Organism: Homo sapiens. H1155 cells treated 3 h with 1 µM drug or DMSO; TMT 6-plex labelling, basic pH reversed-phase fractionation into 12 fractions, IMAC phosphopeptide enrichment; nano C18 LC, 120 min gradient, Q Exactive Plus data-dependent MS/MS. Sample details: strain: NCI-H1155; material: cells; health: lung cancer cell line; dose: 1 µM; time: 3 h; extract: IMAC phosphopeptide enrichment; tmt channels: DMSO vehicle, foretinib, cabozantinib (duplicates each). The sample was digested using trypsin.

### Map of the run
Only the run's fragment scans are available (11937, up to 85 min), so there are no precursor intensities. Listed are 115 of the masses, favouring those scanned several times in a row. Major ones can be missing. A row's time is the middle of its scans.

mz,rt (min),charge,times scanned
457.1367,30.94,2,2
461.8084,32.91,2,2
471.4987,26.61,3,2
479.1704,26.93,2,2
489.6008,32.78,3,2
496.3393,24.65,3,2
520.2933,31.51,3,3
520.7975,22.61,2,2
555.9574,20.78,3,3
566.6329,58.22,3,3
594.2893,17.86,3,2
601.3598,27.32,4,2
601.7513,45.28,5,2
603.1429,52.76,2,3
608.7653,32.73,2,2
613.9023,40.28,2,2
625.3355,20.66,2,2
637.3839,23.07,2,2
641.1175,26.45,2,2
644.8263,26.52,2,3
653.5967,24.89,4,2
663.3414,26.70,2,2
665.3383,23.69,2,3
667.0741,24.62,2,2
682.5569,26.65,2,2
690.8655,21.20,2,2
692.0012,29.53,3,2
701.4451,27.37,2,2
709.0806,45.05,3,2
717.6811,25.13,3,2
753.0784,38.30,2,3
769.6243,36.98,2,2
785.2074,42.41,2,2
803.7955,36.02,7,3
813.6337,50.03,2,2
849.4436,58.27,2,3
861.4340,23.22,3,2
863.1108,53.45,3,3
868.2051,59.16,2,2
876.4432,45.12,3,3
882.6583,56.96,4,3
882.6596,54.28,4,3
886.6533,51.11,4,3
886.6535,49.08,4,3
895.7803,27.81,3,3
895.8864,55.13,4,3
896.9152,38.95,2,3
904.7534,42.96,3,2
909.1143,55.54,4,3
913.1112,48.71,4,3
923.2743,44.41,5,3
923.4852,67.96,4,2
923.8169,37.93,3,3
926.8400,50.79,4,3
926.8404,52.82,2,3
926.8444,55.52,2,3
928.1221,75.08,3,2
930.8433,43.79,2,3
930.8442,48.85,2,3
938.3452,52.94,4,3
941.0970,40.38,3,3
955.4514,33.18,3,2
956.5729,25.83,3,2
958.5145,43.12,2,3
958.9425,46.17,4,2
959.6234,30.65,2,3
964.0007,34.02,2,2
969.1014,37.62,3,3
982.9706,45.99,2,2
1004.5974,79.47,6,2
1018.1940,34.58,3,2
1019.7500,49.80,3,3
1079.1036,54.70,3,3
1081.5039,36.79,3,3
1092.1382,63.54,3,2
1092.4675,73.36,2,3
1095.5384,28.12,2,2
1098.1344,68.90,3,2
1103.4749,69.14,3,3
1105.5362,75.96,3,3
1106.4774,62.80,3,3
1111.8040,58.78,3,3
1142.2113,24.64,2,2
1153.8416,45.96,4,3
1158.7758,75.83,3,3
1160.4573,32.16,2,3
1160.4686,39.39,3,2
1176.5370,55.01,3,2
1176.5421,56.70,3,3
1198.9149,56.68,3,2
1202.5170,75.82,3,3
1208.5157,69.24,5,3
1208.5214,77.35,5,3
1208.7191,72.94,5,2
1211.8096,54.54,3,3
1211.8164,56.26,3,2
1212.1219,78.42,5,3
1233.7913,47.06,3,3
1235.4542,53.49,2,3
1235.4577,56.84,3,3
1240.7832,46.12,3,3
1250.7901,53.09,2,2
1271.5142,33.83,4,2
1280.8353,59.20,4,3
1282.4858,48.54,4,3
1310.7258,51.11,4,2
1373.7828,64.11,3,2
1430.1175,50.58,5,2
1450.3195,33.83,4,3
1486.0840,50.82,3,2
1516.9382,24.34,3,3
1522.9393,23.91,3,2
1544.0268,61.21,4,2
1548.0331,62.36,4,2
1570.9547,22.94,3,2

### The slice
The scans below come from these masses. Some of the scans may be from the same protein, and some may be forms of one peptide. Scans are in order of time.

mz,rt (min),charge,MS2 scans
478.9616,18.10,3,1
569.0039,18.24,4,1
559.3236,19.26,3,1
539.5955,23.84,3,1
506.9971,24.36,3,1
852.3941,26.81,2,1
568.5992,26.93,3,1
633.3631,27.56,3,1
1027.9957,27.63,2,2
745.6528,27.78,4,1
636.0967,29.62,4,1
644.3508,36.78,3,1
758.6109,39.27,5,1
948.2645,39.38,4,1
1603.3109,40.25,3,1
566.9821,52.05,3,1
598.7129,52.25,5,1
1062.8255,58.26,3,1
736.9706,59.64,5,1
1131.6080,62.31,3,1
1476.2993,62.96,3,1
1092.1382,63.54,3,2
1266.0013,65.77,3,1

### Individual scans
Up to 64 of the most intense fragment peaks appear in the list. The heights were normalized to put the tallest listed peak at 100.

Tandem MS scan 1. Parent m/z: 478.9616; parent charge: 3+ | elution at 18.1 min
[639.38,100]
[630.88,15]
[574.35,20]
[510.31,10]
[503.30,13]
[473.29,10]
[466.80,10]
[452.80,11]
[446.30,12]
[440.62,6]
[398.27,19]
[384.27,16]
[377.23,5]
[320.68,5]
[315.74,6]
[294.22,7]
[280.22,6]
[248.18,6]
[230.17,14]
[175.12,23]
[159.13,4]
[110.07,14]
Fragment assignments:
  175.12 y1
  503.30 y4
  320.68 y5 2+
  294.22 b1 2+
  398.27 b3 2+
  466.80 b4 2+
  510.31 b5 2+
  574.35 b6 2+
  473.29 parent-NH3 3+
  110.07 immonium H
  230.17 intact tag
Best match: [TMT6plex]-K[TMT6plex]AHHSQLR (0.99)
Protein: Brefeldin A-inhibited guanine nucleotide-exchange protein 1 (ARFGEF1, Q9Y6D6)

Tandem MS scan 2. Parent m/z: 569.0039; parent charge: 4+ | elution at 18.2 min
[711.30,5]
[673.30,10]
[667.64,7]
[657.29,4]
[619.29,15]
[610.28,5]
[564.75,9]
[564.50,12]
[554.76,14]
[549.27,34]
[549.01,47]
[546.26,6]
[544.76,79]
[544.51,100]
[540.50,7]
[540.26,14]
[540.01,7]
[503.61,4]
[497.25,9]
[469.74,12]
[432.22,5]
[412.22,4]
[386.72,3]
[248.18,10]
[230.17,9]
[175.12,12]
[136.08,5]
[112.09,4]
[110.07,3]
Fragment assignments:
  175.12 y1
  432.22 y4
  546.26 y5
  497.25 y8 2+
  554.76 y9 2+
  619.29 y10 2+
  657.29 b15 3+
  610.28 y10-H2O 2+
  711.30 y12-H3PO4 2+
  412.22 b6-H3PO4 2+
  469.74 b7-H3PO4 2+
  544.51 parent-H3PO4 4+
  564.50 parent-H2O 4+
  564.75 parent-NH3 4+
  110.07 immonium H
  112.09 immonium R-NH3
  136.08 immonium Y
  230.17 intact tag
  544.76 parent-H3PO4 4+ 13C
Best match: [TMT6plex]-HSGSRS[Phospho]DEDRYQNGAER (0.45); alternatively [TMT6plex]-HS[Phospho]GSRSDEDRYQNGAER (0.30); alternatively [TMT6plex]-HSGS[Phospho]RSDEDRYQNGAER (0.25)
Protein: Pre-mRNA-splicing factor CWC22 homolog (CWC22, Q9HCG8)

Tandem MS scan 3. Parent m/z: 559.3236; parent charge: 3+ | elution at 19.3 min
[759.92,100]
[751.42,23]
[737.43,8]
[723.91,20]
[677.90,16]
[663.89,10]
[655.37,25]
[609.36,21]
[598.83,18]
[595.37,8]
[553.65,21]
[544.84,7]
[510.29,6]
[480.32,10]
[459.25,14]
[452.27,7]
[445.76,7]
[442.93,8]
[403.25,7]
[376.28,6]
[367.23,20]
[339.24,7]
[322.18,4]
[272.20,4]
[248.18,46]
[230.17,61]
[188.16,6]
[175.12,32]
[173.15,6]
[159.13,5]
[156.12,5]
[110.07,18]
Fragment assignments:
  175.12 y1
  322.18 y2
  459.25 y3
  598.83 y7 2+
  655.37 y8 2+
  367.23 b1
  480.32 b2
  544.84 b5 2+
  609.36 b6 2+
  677.90 b7 2+
  339.24 a1
  553.65 parent-NH3 3+
  110.07 immonium H
  230.17 intact tag
Best match: [TMT6plex]-HLHNK[TMT6plex]EHFR (0.99)
Protein: Ribosome biogenesis protein BMS1 homolog (BMS1, Q14692)

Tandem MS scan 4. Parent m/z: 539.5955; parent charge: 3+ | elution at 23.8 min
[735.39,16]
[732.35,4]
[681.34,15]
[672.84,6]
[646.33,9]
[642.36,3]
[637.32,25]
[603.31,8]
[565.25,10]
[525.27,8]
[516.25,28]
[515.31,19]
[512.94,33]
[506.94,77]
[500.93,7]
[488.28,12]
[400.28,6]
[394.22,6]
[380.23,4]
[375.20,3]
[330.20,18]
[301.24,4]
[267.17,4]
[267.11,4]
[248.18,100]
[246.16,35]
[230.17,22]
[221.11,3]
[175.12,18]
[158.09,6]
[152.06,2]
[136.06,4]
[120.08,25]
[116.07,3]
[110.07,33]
Fragment assignments:
  175.12 y1
  246.16 y2
  375.20 y3
  488.28 y4
  603.31 y5
  732.35 y6
  267.17 b2 2+
  565.25 b7 2+
  158.09 y1-NH3
  330.20 b4-H3PO4 2+
  394.22 b5-H3PO4 2+
  637.32 b9-H3PO4 2+
  506.94 parent-H3PO4 3+
  120.08 immonium F
  230.17 intact tag
Best match: [TMT6plex]-FRGS[Phospho]QEDLEAR (0.99)
Protein: Phosphatidylinositol polyphosphate 5-phosphatase type IV (INPP5E, Q9NRR6)

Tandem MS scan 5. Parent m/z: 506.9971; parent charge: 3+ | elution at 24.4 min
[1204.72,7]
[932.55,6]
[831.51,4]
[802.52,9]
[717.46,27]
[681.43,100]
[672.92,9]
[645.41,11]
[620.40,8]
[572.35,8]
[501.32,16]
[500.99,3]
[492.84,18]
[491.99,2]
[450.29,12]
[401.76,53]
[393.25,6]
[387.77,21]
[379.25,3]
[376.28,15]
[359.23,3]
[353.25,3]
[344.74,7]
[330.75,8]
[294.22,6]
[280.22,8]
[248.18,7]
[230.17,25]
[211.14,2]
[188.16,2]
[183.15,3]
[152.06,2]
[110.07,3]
Fragment assignments:
  376.28 y1
  620.40 y3
  717.46 y4
  359.23 y4 2+
  831.51 y5
  932.55 y6
  294.22 b1 2+
  344.74 b2 2+
  802.52 b3
  401.76 b3 2+
  450.29 b4 2+
  572.35 b6 2+
  393.25 b3-NH3 2+
  500.99 parent-H2O 3+
  501.32 parent-NH3 3+
  183.15 int. PL-CO
  211.14 int. PL
  230.17 intact tag
Best match: [TMT6plex]-K[TMT6plex]TNPLMK[TMT6plex] (0.98)
Protein: Cytochrome b (MT-CYB, P00156)

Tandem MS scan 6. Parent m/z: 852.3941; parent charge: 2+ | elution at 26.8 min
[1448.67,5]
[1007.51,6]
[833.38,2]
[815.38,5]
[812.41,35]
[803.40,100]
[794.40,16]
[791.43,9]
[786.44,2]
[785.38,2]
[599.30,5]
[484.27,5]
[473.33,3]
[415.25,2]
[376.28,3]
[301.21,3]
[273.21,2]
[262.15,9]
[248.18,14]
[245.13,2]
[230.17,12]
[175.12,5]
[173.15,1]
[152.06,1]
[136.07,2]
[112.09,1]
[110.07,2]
Fragment assignments:
  175.12 y1
  262.15 y2
  791.43 y7
  1007.51 y9
  301.21 b1
  415.25 b2
  245.13 y2-NH3
  484.27 b3-H3PO4
  599.30 b4-H3PO4
  815.38 b6-H3PO4
  273.21 a1
  803.40 parent-H3PO4 2+
  112.09 immonium R-NH3
  230.17 intact tag
Best match: [TMT6plex]-ANS[Phospho]DTDLVTSESR (0.99)
Protein: E3 ubiquitin-protein ligase HECW2 (HECW2, Q9P2P5)

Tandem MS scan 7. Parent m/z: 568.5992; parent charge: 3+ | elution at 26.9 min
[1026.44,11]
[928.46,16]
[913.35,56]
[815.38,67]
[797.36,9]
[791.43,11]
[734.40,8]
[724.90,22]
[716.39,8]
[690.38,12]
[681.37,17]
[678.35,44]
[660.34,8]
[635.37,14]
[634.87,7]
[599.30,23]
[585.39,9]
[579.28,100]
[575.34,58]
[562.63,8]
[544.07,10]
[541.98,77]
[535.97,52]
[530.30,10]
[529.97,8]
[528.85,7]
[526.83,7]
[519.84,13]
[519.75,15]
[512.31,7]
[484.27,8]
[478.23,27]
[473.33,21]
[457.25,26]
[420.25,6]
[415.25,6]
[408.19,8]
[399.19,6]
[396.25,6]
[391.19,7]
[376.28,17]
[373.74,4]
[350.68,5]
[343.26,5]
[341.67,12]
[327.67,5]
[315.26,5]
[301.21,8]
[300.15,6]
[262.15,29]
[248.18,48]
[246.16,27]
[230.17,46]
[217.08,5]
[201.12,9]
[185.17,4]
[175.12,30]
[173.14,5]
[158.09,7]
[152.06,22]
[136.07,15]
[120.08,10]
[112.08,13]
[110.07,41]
The same neutral mass as scan 6, at another charge and at about the same time. Shared peaks include scan 6's b1, b2, y1, y2 and y7.
Fragment assignments:
  175.12 y1
  262.15 y2
  391.19 y3
  478.23 y4
  579.28 y5
  678.35 y6
  791.43 y7
  301.21 b1
  415.25 b2
  913.35 b6
  1026.44 b7
  158.09 y1-NH3
  660.34 y6-H2O
  484.27 b3-H3PO4
  599.30 b4-H3PO4
  815.38 b6-H3PO4
  928.46 b7-H3PO4
  230.17 intact tag
Best match: [TMT6plex]-ANS[Phospho]DTDLVTSESR (0.95)
Protein: E3 ubiquitin-protein ligase HECW2 (HECW2, Q9P2P5)

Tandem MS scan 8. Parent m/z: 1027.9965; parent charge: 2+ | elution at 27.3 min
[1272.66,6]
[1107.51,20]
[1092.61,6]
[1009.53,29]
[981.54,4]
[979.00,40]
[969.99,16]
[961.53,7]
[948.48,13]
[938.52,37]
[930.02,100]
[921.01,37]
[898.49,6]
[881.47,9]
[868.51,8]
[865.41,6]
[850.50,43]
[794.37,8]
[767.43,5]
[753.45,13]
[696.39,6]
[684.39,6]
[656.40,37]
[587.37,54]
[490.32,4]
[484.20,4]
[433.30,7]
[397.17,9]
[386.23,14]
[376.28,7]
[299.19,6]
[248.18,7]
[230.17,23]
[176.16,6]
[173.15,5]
Fragment assignments:
  376.28 y1
  433.30 y2
  490.32 y3
  587.37 y4
  948.48 y7
  397.17 b1
  484.20 b2
  794.37 b5
  865.41 b6
  1107.51 b8
  656.40 y5-H3PO4
  753.45 y6-H3PO4
  850.50 y7-H3PO4
  1092.61 y9-H3PO4
  386.23 b2-H3PO4
  696.39 b5-H3PO4
  767.43 b6-H3PO4
  881.47 b7-H3PO4
  1009.53 b8-H3PO4
  979.00 parent-H3PO4 2+
  230.17 intact tag
Best match: [TMT6plex]-S[Phospho]SPNVANQPPS[Phospho]PGGK[TMT6plex] (0.80); alternatively [TMT6plex]-SS[Phospho]PNVANQPPS[Phospho]PGGK[TMT6plex] (0.20)
Protein: Afadin (AFDN, P55196)

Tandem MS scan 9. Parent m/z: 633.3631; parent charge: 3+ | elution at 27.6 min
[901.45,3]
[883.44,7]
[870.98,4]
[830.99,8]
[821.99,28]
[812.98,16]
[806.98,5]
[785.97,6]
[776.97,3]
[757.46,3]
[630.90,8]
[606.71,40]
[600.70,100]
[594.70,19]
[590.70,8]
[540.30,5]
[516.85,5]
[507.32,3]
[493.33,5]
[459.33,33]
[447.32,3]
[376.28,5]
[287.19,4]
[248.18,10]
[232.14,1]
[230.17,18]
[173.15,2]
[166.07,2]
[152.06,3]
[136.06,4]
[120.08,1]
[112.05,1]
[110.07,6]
Fragment assignments:
  376.28 y1
  447.32 y2
  459.33 y4 2+
  516.85 y5 2+
  630.90 y7 2+
  287.19 b1
  757.46 y10-H3PO4 2+
  540.30 b4-H3PO4
  883.44 b7-H3PO4
  600.70 parent-H3PO4 3+
  230.17 intact tag
Best match: [TMT6plex]-GPSS[Phospho]VEDIK[TMT6plex]AK[TMT6plex] (0.60); alternatively [TMT6plex]-GPS[Phospho]SVEDIK[TMT6plex]AK[TMT6plex] (0.40)
Protein: Nucleophosmin (NPM1, P06748)

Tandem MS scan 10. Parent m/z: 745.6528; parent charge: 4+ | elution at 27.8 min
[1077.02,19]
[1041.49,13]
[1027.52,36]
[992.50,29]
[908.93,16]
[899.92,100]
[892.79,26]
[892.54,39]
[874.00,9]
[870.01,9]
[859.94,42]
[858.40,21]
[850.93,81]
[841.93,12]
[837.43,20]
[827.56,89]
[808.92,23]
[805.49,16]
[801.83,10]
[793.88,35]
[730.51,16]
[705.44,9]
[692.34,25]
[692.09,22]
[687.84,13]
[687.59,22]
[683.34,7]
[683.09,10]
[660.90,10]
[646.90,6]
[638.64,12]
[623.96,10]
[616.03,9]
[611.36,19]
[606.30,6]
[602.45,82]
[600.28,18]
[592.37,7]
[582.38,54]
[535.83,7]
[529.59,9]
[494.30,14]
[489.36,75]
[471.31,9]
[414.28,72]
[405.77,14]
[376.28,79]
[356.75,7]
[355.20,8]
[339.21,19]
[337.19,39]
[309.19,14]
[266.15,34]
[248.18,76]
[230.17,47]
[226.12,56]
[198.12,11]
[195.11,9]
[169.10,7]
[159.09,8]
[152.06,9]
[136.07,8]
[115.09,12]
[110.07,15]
Fragment assignments:
  376.28 y1
  489.36 y2
  602.45 y3
  730.51 y4
  827.56 y5
  414.28 y5 2+
  582.38 y9 2+
  793.88 b9 2+
  529.59 b9 3+
  858.40 b10 2+
  908.93 b11 2+
  638.64 b12 3+
  1041.49 b14 2+
  1077.02 b15 2+
  405.77 y5-NH3 2+
  471.31 b4-H3PO4 2+
  535.83 b5-H3PO4 2+
  859.94 b11-H3PO4 2+
  899.92 b11-H2O 2+
  992.50 b14-H3PO4 2+
  169.10 int. PA
  195.11 int. PP
  198.12 int. PQ-CO
  226.12 int. PQ
  266.15 int. PPA
  337.19 int. PPAA
  339.21 int. PQL
  230.17 intact tag
Best match: [TMT6plex]-K[TMT6plex]RES[Phospho]ESESDETPPAAPQLIK[TMT6plex] (0.85); alternatively [TMT6plex]-K[TMT6plex]RESES[Phospho]ESDETPPAAPQLIK[TMT6plex] (0.05)
Protein: H/ACA ribonucleoprotein complex subunit DKC1 (DKC1, O60832)

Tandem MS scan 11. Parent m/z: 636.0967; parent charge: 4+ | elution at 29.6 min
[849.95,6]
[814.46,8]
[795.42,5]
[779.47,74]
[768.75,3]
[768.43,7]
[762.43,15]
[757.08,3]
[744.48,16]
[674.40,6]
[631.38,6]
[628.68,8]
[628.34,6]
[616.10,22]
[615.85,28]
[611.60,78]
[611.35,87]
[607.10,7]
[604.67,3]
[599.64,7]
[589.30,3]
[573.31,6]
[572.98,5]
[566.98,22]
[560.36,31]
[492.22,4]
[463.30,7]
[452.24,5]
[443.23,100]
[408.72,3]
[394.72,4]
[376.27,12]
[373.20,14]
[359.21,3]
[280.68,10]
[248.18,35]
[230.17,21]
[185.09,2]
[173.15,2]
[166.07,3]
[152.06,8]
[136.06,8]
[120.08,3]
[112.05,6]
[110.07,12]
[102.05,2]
Fragment assignments:
  376.27 y1
  463.30 y2
  560.36 y3
  280.68 y3 2+
  744.48 y5
  674.40 y8 2+
  779.47 y10 2+
  359.21 b1
  589.30 b3
  373.20 b4 2+
  408.72 b5 2+
  492.22 b6 2+
  599.64 b11 3+
  443.23 b6-H3PO4 2+
  611.35 parent-H3PO4 4+
  185.09 int. PS
  814.46 int. PIK[TMT6plex]MD
  102.05 immonium E
  230.17 intact tag
  611.60 parent-H3PO4 4+ 13C
Best match: [TMT6plex]-ETERAS[Phospho]PIK[TMT6plex]MDLAPSK[TMT6plex] at M+1 (0.99)
Protein: Microtubule-associated protein 4 (MAP4, P27816)

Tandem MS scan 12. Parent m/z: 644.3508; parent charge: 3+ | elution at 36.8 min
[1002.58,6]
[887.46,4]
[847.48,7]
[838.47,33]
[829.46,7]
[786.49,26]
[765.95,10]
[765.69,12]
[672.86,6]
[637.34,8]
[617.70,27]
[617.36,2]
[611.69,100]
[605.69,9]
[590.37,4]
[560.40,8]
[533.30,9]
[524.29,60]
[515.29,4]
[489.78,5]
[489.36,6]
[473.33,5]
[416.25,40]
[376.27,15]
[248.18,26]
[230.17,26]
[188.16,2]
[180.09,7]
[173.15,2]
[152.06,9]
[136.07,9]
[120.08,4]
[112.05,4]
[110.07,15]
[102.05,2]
Fragment assignments:
  376.27 y1
  489.36 y2
  560.40 y3
  786.49 y5
  416.25 b3 2+
  489.78 b4 2+
  1002.58 y7-H3PO4
  524.29 b5-H3PO4 2+
  637.34 b7-H3PO4 2+
  672.86 b8-H3PO4 2+
  611.69 parent-H3PO4 3+
  102.05 immonium E
  120.08 immonium F
  230.17 intact tag
Best match: [TMT6plex]-EK[TMT6plex]DFS[Phospho]PEALK[TMT6plex] (0.99)
Protein: Eukaryotic translation initiation factor 3 subunit H (EIF3H, O15372)

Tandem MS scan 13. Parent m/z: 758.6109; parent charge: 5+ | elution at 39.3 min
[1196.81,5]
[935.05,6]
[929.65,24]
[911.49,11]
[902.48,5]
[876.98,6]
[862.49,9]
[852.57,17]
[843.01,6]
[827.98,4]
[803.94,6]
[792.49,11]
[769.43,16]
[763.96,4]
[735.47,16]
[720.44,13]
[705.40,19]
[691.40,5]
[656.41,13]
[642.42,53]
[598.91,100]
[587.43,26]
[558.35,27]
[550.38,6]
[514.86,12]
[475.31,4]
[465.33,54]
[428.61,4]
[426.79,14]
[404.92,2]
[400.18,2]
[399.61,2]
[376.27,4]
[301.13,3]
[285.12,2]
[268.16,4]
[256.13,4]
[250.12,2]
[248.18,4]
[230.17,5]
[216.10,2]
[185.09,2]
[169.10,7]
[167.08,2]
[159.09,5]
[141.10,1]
Fragment assignments:
  376.27 y1
  929.65 y4
  465.33 y4 2+
  514.86 y5 2+
  550.38 y6 2+
  1196.81 y7
  598.91 y7 2+
  399.61 y7 3+
  642.42 y8 2+
  735.47 y9 2+
  792.49 y10 2+
  843.01 y11 2+
  935.05 y13 2+
  587.43 b1
  852.57 b4
  426.79 b4 2+
  475.31 b5 2+
  705.40 b9 2+
  769.43 b10 2+
  876.98 b12 2+
  558.35 b7-H3PO4 2+
  656.41 b9-H3PO4 2+
  720.44 b10-H3PO4 2+
  763.96 b11-H3PO4 2+
  803.94 b11-H2O 2+
  827.98 b12-H3PO4 2+
  911.49 b13-H3PO4 2+
  141.10 int. PA-CO
  167.08 int. PS-H2O
  169.10 int. PA
  185.09 int. PS
  216.10 int. QS
  256.13 int. SPA
  268.16 int. PAV
  301.13 int. NW
  400.18 int. PSTN
  159.09 immonium W
  230.17 intact tag
Best match: [TMT6plex]-K[TMT6plex]PPAPPS[Phospho]PVQSQS[Phospho]PSTNWSPAVPVK[TMT6plex]K[TMT6plex] at M+1 (0.95)
Protein: Serine/arginine repetitive matrix protein 1 (SRRM1, Q8IYB3)

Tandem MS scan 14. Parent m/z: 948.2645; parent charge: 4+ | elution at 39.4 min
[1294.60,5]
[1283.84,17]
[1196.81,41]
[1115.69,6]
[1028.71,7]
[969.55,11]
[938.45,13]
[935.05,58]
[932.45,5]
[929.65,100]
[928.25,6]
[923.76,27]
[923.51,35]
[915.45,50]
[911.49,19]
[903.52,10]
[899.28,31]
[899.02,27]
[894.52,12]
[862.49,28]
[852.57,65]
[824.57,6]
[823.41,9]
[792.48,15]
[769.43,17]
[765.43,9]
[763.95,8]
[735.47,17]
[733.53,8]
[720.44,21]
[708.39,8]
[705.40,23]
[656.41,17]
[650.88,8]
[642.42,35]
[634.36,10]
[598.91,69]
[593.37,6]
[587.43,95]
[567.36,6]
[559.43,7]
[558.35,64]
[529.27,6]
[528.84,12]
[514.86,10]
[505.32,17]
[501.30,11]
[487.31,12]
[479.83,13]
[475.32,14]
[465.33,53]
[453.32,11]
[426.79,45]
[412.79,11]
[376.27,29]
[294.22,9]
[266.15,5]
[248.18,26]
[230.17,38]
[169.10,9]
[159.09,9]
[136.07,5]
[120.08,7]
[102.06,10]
Fragment assignments:
  376.27 y1
  733.53 y2
  929.65 y4
  465.33 y4 2+
  1028.71 y5
  514.86 y5 2+
  1196.81 y7
  598.91 y7 2+
  1283.84 y8
  642.42 y8 2+
  735.47 y9 2+
  792.48 y10 2+
  935.05 y13 2+
  587.43 b1
  294.22 b1 2+
  852.57 b4
  426.79 b4 2+
  475.32 b5 2+
  705.40 b9 2+
  769.43 b10 2+
  1115.69 b7-H3PO4
  558.35 b7-H3PO4 2+
  656.41 b9-H3PO4 2+
  720.44 b10-H3PO4 2+
  763.95 b11-H3PO4 2+
  911.49 b13-H3PO4 2+
  559.43 a1
  824.57 a4
  169.10 int. PA
  266.15 int. PPA
  159.09 immonium W
  230.17 intact tag
Best match: [TMT6plex]-K[TMT6plex]PPAPPS[Phospho]PVQSQS[Phospho]PSTNWSPAVPVK[TMT6plex]K[TMT6plex] at M+2 (0.98)
Protein: Serine/arginine repetitive matrix protein 1 (SRRM1, Q8IYB3)

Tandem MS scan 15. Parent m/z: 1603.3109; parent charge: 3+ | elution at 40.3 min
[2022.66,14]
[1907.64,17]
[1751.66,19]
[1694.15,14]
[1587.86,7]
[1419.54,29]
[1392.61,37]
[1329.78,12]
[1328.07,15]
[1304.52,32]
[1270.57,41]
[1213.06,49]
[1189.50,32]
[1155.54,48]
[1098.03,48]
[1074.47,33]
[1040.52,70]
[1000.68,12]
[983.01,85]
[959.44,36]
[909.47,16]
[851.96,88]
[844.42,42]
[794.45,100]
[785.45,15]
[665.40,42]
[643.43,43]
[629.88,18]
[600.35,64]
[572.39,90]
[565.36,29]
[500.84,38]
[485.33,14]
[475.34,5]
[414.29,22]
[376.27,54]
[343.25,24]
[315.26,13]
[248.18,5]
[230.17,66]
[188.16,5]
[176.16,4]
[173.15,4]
Fragment assignments:
  376.27 y1
  475.34 y2
  572.39 y3
  643.43 y4
  1000.68 y5
  500.84 y5 2+
  565.36 y6 2+
  629.88 y7 2+
  665.40 y8 2+
  794.45 y10 2+
  851.96 y11 2+
  909.47 y12 2+
  983.01 y13 2+
  1040.52 y14 2+
  1098.03 y15 2+
  1155.54 y16 2+
  1213.06 y17 2+
  1270.57 y18 2+
  1328.07 y19 2+
  1392.61 y20 2+
  343.25 b1
  414.29 b2
  485.33 b3
  600.35 b4
  844.42 b6
  959.44 b7
  1074.47 b8
  1189.50 b9
  1304.52 b10
  1419.54 b11
  785.45 y10-H2O 2+
  315.26 a1
  230.17 intact tag
Best match: [TMT6plex]-LAADEDDDDDDEEDDDEDDDDDDFDDEEAEEK[TMT6plex]APVK[TMT6plex] at M+2 (0.99)
Protein: Nucleophosmin (NPM1, P06748)

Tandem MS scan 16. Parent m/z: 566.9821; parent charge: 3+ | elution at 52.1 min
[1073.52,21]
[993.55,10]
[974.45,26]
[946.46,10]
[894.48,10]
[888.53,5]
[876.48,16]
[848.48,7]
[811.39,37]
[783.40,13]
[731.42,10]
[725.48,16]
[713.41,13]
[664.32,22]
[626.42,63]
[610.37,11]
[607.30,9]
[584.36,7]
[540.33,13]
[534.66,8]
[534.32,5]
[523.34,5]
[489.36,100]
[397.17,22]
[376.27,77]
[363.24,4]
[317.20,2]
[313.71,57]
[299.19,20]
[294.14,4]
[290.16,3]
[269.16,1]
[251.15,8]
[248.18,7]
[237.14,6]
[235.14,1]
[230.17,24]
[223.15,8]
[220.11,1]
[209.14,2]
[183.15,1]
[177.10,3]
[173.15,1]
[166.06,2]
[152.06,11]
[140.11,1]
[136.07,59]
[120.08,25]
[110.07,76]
Fragment assignments:
  376.27 y1
  489.36 y2
  626.42 y3
  313.71 y3 2+
  725.48 y4
  363.24 y4 2+
  397.17 b1
  607.30 b3
  664.32 b4
  811.39 b5
  974.45 b6
  1073.52 b7
  713.41 b5-H3PO4
  876.48 b6-H3PO4
  783.40 a5
  946.46 a6
  534.32 parent-H3PO4 3+
  209.14 int. VH-CO
  223.15 int. HL-CO
  237.14 int. VH
  251.15 int. HL
  110.07 immonium H
  120.08 immonium F
  136.07 immonium Y
  230.17 intact tag
  534.66 parent-H3PO4 3+ 13C
Best match: [TMT6plex]-S[Phospho]PLGFYVHLK[TMT6plex] (0.99)
Protein: RNA-binding protein 12B (RBM12B, Q8IXT5)

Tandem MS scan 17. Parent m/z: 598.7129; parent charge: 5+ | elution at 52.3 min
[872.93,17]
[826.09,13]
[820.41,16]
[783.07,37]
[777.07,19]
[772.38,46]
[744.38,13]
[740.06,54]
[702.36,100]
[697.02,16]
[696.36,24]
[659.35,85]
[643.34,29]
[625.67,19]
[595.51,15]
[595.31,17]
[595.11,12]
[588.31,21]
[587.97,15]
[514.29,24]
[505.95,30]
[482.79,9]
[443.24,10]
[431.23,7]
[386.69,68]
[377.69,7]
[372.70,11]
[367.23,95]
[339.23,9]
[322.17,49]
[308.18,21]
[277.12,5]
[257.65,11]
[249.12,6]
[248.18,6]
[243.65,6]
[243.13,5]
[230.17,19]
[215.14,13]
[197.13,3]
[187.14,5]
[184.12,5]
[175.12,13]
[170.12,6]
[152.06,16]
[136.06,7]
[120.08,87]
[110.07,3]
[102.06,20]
Fragment assignments:
  175.12 y1
  431.23 y3
  505.95 y10 3+
  587.97 y12 3+
  625.67 y13 3+
  659.35 y14 3+
  702.36 y15 3+
  740.06 y16 3+
  783.07 y17 3+
  826.09 y18 3+
  367.23 b1
  184.12 b1 2+
  514.29 b2
  257.65 b2 2+
  643.34 b3
  322.17 b3 2+
  772.38 b4
  386.69 b4 2+
  443.24 b5 2+
  377.69 b4-H2O 2+
  339.23 a1
  744.38 a4
  595.11 parent-H2O 5+
  595.31 parent-NH3 5+
  187.14 int. TI-CO
  197.13 int. TI-H2O
  215.14 int. TI
  243.13 int. EL
  249.12 int. FE-CO
  277.12 int. FE
  102.06 immonium E
  110.07 immonium H
  120.08 immonium F
  230.17 intact tag
  588.31 y12 3+ 13C
  595.51 parent-NH3 5+ 13C
Best match: [TMT6plex]-HFEELETIMDREK[TMT6plex]EALEQQR (0.99)
Protein: SWI/SNF complex subunit SMARCC1 (SMARCC1, Q92922)

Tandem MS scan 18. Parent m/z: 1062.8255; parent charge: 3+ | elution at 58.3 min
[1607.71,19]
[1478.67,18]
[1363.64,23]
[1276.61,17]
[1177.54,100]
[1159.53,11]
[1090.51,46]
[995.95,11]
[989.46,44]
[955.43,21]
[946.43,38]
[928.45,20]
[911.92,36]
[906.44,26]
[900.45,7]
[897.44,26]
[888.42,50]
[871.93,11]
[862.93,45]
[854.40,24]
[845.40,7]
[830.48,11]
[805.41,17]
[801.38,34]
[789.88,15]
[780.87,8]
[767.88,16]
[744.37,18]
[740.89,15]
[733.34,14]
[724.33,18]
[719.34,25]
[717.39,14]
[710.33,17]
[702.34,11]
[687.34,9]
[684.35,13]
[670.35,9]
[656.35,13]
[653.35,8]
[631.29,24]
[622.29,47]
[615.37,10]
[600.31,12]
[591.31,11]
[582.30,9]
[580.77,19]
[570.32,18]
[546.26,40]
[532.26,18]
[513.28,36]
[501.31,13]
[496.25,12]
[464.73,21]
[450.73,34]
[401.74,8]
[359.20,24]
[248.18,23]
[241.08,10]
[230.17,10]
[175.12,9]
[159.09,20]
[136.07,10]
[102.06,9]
Fragment assignments:
  175.12 y1
  513.28 y5
  600.31 y6
  687.34 y7
  801.38 y9
  888.42 y10
  989.46 y11
  1090.51 y12
  1177.54 y13
  1276.61 y14
  1363.64 y15
  1478.67 y16
  1607.71 y17
  928.45 b5
  464.73 b5 2+
  546.26 b6 2+
  733.34 b9 2+
  789.88 b10 2+
  854.40 b11 2+
  911.92 b12 2+
  955.43 b13 2+
  496.25 y5-NH3
  582.30 y6-H2O
  1159.53 y13-H2O
  570.32 b3-H3PO4
  717.39 b4-H3PO4
  830.48 b5-H3PO4
  580.77 b7-H2O 2+
  591.31 b8-H3PO4 2+
  631.29 b8-H2O 2+
  684.35 b9-H3PO4 2+
  724.33 b9-H2O 2+
  740.89 b10-H3PO4 2+
  780.87 b10-H2O 2+
  805.41 b11-H3PO4 2+
  845.40 b11-H2O 2+
  862.93 b12-H3PO4 2+
  906.44 b13-H3PO4 2+
  946.43 b13-H2O 2+
  995.95 b14-H2O 2+
  900.45 a5
  102.06 immonium E
  136.07 immonium Y
  159.09 immonium W
  230.17 intact tag
Best match: [TMT6plex]-RDS[Phospho]FIYSTWLEDSVSTTSGGSSPGPSR at M+1 (0.99)
Protein: Rap1 GTPase-activating protein 1 (RAP1GAP, P47736)

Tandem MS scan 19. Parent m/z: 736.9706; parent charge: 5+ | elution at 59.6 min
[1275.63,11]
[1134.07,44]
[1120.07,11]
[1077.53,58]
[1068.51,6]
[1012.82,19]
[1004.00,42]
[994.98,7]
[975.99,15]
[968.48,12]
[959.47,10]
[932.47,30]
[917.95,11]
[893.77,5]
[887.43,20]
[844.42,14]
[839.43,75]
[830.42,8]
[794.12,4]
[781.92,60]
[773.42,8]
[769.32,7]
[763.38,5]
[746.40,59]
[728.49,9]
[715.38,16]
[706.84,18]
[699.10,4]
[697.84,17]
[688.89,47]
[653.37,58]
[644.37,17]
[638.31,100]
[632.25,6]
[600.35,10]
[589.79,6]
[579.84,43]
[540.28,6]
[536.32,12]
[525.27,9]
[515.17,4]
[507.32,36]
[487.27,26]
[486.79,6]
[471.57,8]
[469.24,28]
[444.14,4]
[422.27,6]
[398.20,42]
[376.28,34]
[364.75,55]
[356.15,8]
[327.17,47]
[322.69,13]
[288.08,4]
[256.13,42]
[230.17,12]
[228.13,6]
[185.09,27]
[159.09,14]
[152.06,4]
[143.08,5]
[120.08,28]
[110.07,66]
Fragment assignments:
  376.28 y1
  507.32 y2
  644.37 y3
  322.69 y3 2+
  773.42 y4
  525.27 y6 2+
  589.79 y7 2+
  1275.63 y8
  638.31 y8 2+
  706.84 y9 2+
  471.57 y9 3+
  763.38 y10 2+
  893.77 y20 3+
  487.27 b3
  600.35 b4
  715.38 b5
  887.43 b7
  844.42 b14 2+
  917.95 b15 2+
  968.48 b16 2+
  1004.00 b17 2+
  1077.53 b18 2+
  1134.07 b19 2+
  697.84 y9-H2O 2+
  959.47 b16-H2O 2+
  994.98 b17-H2O 2+
  288.08 int. N[Deamidated]GD
  356.15 int. PEE
  632.25 int. PEEFE
  769.32 int. PEEFEH
  110.07 immonium H
  120.08 immonium F
  230.17 intact tag
Best match: [TMT6plex]-AADLN[Deamidated]GDLTATREEFTAFLHPEEFEHMK[TMT6plex] at M+2 (0.90)
Protein: Reticulocalbin-1 (RCN1, Q15293)

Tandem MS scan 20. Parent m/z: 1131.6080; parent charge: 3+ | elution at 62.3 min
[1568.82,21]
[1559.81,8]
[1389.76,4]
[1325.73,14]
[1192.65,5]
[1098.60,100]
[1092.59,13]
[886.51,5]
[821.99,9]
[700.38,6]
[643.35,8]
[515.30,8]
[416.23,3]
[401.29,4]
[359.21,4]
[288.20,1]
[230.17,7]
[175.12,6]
Fragment assignments:
  175.12 y1
  288.20 y2
  401.29 y3
  821.99 y12 2+
  886.51 y13 2+
  359.21 b1
  416.23 b2
  515.30 b3
  700.38 b5
  1389.76 y23-H3PO4 2+
  1192.65 b10-H3PO4
  230.17 intact tag
Best match: [TMT6plex]-EGVQGPLNVS[Phospho]LSEEGK[TMT6plex]SQEQILEILR at M+2 (0.55); alternatively [TMT6plex]-EGVQGPLNVSLS[Phospho]EEGK[TMT6plex]SQEQILEILR at M+2 (0.30)
Protein: Nucleoprotein TPR (TPR, P12270)

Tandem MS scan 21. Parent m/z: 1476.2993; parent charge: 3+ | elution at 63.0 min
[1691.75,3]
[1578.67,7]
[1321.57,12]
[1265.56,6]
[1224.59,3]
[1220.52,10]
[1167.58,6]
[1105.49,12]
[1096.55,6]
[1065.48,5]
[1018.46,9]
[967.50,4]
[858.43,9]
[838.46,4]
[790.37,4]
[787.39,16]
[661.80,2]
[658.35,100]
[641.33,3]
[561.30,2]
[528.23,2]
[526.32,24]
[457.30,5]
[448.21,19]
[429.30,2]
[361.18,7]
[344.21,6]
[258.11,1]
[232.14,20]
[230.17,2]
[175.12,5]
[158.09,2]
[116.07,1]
Fragment assignments:
  175.12 y1
  232.14 y2
  361.18 y3
  448.21 y4
  561.30 y5
  658.35 y6
  787.39 y7
  858.43 y8
  1018.46 y9
  1105.49 y10
  1220.52 y11
  1321.57 y12
  1578.67 y14
  1691.75 y15
  344.21 b1
  457.30 b2
  1065.48 b7
  1265.56 b9
  158.09 y1-NH3
  641.33 y6-NH3
  526.32 b3-H3PO4
  790.37 b5-H2O
  838.46 b6-H3PO4
  967.50 b7-H3PO4
  1096.55 b8-H3PO4
  1167.58 b9-H3PO4
  429.30 a2
  258.11 int. QE
  230.17 intact tag
Best match: [TMT6plex]-NLS[Phospho]PSQEEAGLEDGVSGEIS[Phospho]DTELEQTDSC[Carbamidomethyl]AEPLSEGR at M+2 (0.40); alternatively [TMT6plex]-NLS[Phospho]PSQEEAGLEDGVS[Phospho]GEISDTELEQTDSC[Carbamidomethyl]AEPLSEGR at M+2 (0.40); alternatively [TMT6plex]-NLS[Phospho]PSQEEAGLEDGVSGEISDT[Phospho]ELEQTDSC[Carbamidomethyl]AEPLSEGR at M+2 (0.15)
Protein: Poly(A)-specific ribonuclease PARN (PARN, O95453)

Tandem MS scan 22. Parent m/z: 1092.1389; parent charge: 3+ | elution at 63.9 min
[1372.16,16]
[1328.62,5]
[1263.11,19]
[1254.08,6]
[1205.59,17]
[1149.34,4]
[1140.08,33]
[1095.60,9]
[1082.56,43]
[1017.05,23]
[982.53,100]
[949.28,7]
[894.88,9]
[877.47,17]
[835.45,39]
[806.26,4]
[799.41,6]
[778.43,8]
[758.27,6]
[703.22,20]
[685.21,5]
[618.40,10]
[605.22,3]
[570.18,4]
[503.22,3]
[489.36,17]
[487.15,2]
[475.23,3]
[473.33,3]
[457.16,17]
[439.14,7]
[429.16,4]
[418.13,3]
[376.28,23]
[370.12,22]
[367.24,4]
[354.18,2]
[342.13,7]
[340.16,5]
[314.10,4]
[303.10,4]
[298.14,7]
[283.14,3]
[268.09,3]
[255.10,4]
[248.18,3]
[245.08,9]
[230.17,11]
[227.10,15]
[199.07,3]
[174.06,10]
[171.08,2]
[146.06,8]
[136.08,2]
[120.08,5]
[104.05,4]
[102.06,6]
Fragment assignments:
  376.28 y1
  489.36 y2
  618.40 y3
  778.43 y4
  835.45 y5
  982.53 y6
  1095.60 y7
  799.41 y11 2+
  877.47 y12 2+
  174.06 b1
  303.10 b2
  418.13 b3
  1017.05 y15-H3PO4 2+
  1082.56 y16-H3PO4 2+
  1140.08 y17-H3PO4 2+
  1205.59 y18-H3PO4 2+
  1263.11 y19-H3PO4 2+
  487.15 b4-H2O
  703.22 b6-CH4SO
  146.06 a1
  245.08 int. ED
  340.16 int. PQN
  367.24 int. PLR
  503.22 int. PQNY
  102.06 immonium E
  104.05 immonium M
  120.08 immonium F
  136.08 immonium Y
  230.17 intact tag
Best match: [Acetyl]-MEDSM[Oxidation]DMDMS[Phospho]PLRPQNYLFGC[Carbamidomethyl]ELK[TMT6plex] (0.99)
Protein: Nucleophosmin (NPM1, P06748)

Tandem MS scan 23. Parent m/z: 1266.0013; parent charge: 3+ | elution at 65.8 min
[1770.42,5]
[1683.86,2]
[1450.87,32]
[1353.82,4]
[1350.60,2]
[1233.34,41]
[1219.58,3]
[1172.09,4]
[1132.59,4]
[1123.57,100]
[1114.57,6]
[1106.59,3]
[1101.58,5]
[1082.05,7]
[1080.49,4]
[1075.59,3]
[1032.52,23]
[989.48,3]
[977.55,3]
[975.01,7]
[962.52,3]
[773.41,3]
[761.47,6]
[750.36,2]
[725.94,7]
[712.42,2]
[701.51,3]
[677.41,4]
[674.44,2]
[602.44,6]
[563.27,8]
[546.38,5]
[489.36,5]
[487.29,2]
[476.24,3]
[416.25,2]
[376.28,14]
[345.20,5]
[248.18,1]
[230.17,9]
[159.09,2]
Fragment assignments:
  376.28 y1
  489.36 y2
  602.44 y3
  701.51 y4
  1353.82 y10
  677.41 y10 2+
  1450.87 y11
  725.94 y11 2+
  345.20 b1
  476.24 b2
  563.27 b3
  773.41 b5
  989.48 b7
  1219.58 b9
  1350.60 b10
  975.01 b14 2+
  1032.52 b15 2+
  1082.05 b16 2+
  1123.57 b17-H3PO4 2+
  1172.09 b18-H3PO4 2+
  230.17 intact tag
Best match: [TMT6plex]-DMSPLSETEMALGK[TMT6plex]DVT[Phospho]PPPETEVVLIK[TMT6plex] at M+2 (0.99)
Protein: Microtubule-associated protein 4 (MAP4, P27816)

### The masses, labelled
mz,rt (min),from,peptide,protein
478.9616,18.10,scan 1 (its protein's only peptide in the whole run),[TMT6plex]-K[TMT6plex]AHHSQLR,ARFGEF1 (rests on one peptide)
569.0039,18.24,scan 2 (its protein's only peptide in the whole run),[TMT6plex]-HSGSRS[Phospho]DEDRYQNGAER (site uncertain),CWC22 (rests on one peptide)
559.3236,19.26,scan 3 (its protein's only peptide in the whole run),[TMT6plex]-HLHNK[TMT6plex]EHFR,BMS1 (rests on one peptide)
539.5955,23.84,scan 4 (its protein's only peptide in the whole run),[TMT6plex]-FRGS[Phospho]QEDLEAR,INPP5E (rests on one peptide)
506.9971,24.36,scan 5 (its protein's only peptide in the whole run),[TMT6plex]-K[TMT6plex]TNPLMK[TMT6plex],MT-CYB (rests on one peptide)
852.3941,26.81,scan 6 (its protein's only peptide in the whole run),[TMT6plex]-ANS[Phospho]DTDLVTSESR,HECW2 (rests on one peptide)
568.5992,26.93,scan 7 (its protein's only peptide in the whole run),[TMT6plex]-ANS[Phospho]DTDLVTSESR,HECW2 (rests on one peptide)
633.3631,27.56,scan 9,[TMT6plex]-GPSS[Phospho]VEDIK[TMT6plex]AK[TMT6plex] (site uncertain),NPM1
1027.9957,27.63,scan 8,[TMT6plex]-S[Phospho]SPNVANQPPS[Phospho]PGGK[TMT6plex] (site uncertain),AFDN
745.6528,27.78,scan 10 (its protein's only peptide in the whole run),[TMT6plex]-K[TMT6plex]RES[Phospho]ESESDETPPAAPQLIK[TMT6plex] (site uncertain),DKC1 (rests on one peptide)
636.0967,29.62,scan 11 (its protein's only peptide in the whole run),[TMT6plex]-ETERAS[Phospho]PIK[TMT6plex]MDLAPSK[TMT6plex] at M+1,MAP4 (rests on one peptide)
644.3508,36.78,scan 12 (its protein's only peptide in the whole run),[TMT6plex]-EK[TMT6plex]DFS[Phospho]PEALK[TMT6plex],EIF3H (rests on one peptide)
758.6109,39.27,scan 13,[TMT6plex]-K[TMT6plex]PPAPPS[Phospho]PVQSQS[Phospho]PSTNWSPAVPVK[TMT6plex]K[TMT6plex] at M+1,SRRM1
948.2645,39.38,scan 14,[TMT6plex]-K[TMT6plex]PPAPPS[Phospho]PVQSQS[Phospho]PSTNWSPAVPVK[TMT6plex]K[TMT6plex] at M+2,SRRM1
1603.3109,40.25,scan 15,[TMT6plex]-LAADEDDDDDDEEDDDEDDDDDDFDDEEAEEK[TMT6plex]APVK[TMT6plex] at M+2,NPM1
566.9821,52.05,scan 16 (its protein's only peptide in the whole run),[TMT6plex]-S[Phospho]PLGFYVHLK[TMT6plex],RBM12B (rests on one peptide)
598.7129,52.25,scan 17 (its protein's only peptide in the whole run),[TMT6plex]-HFEELETIMDREK[TMT6plex]EALEQQR,SMARCC1 (rests on one peptide)
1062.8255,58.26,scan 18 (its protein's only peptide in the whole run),[TMT6plex]-RDS[Phospho]FIYSTWLEDSVSTTSGGSSPGPSR at M+1,RAP1GAP (rests on one peptide)
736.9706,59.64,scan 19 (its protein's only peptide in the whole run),[TMT6plex]-AADLN[Deamidated]GDLTATREEFTAFLHPEEFEHMK[TMT6plex] at M+2,RCN1 (rests on one peptide)
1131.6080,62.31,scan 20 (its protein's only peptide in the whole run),[TMT6plex]-EGVQGPLNVS[Phospho]LSEEGK[TMT6plex]SQEQILEILR at M+2 (site uncertain),TPR (rests on one peptide)
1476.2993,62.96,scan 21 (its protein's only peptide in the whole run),[TMT6plex]-NLS[Phospho]PSQEEAGLEDGVSGEIS[Phospho]DTELEQTDSC[Carbamidomethyl]AEPLSEGR at M+2 (site uncertain),PARN (rests on one peptide)
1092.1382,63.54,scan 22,[Acetyl]-MEDSM[Oxidation]DMDMS[Phospho]PLRPQNYLFGC[Carbamidomethyl]ELK[TMT6plex],NPM1
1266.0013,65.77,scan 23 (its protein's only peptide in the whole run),[TMT6plex]-DMSPLSETEMALGK[TMT6plex]DVT[Phospho]PPPETEVVLIK[TMT6plex] at M+2,MAP4 (rests on one peptide)

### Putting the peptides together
- Scans 9, 15 and 22: 3 peptides of Nucleophosmin (NPM1, P06748). These scans cover residues 1-24, 158-193 and 240-250 of its 294 residues.
- Scans 11 and 23: 2 peptides of Microtubule-associated protein 4 (MAP4, P27816). These scans cover residues 353-368 and 505-532 of its 1152 residues.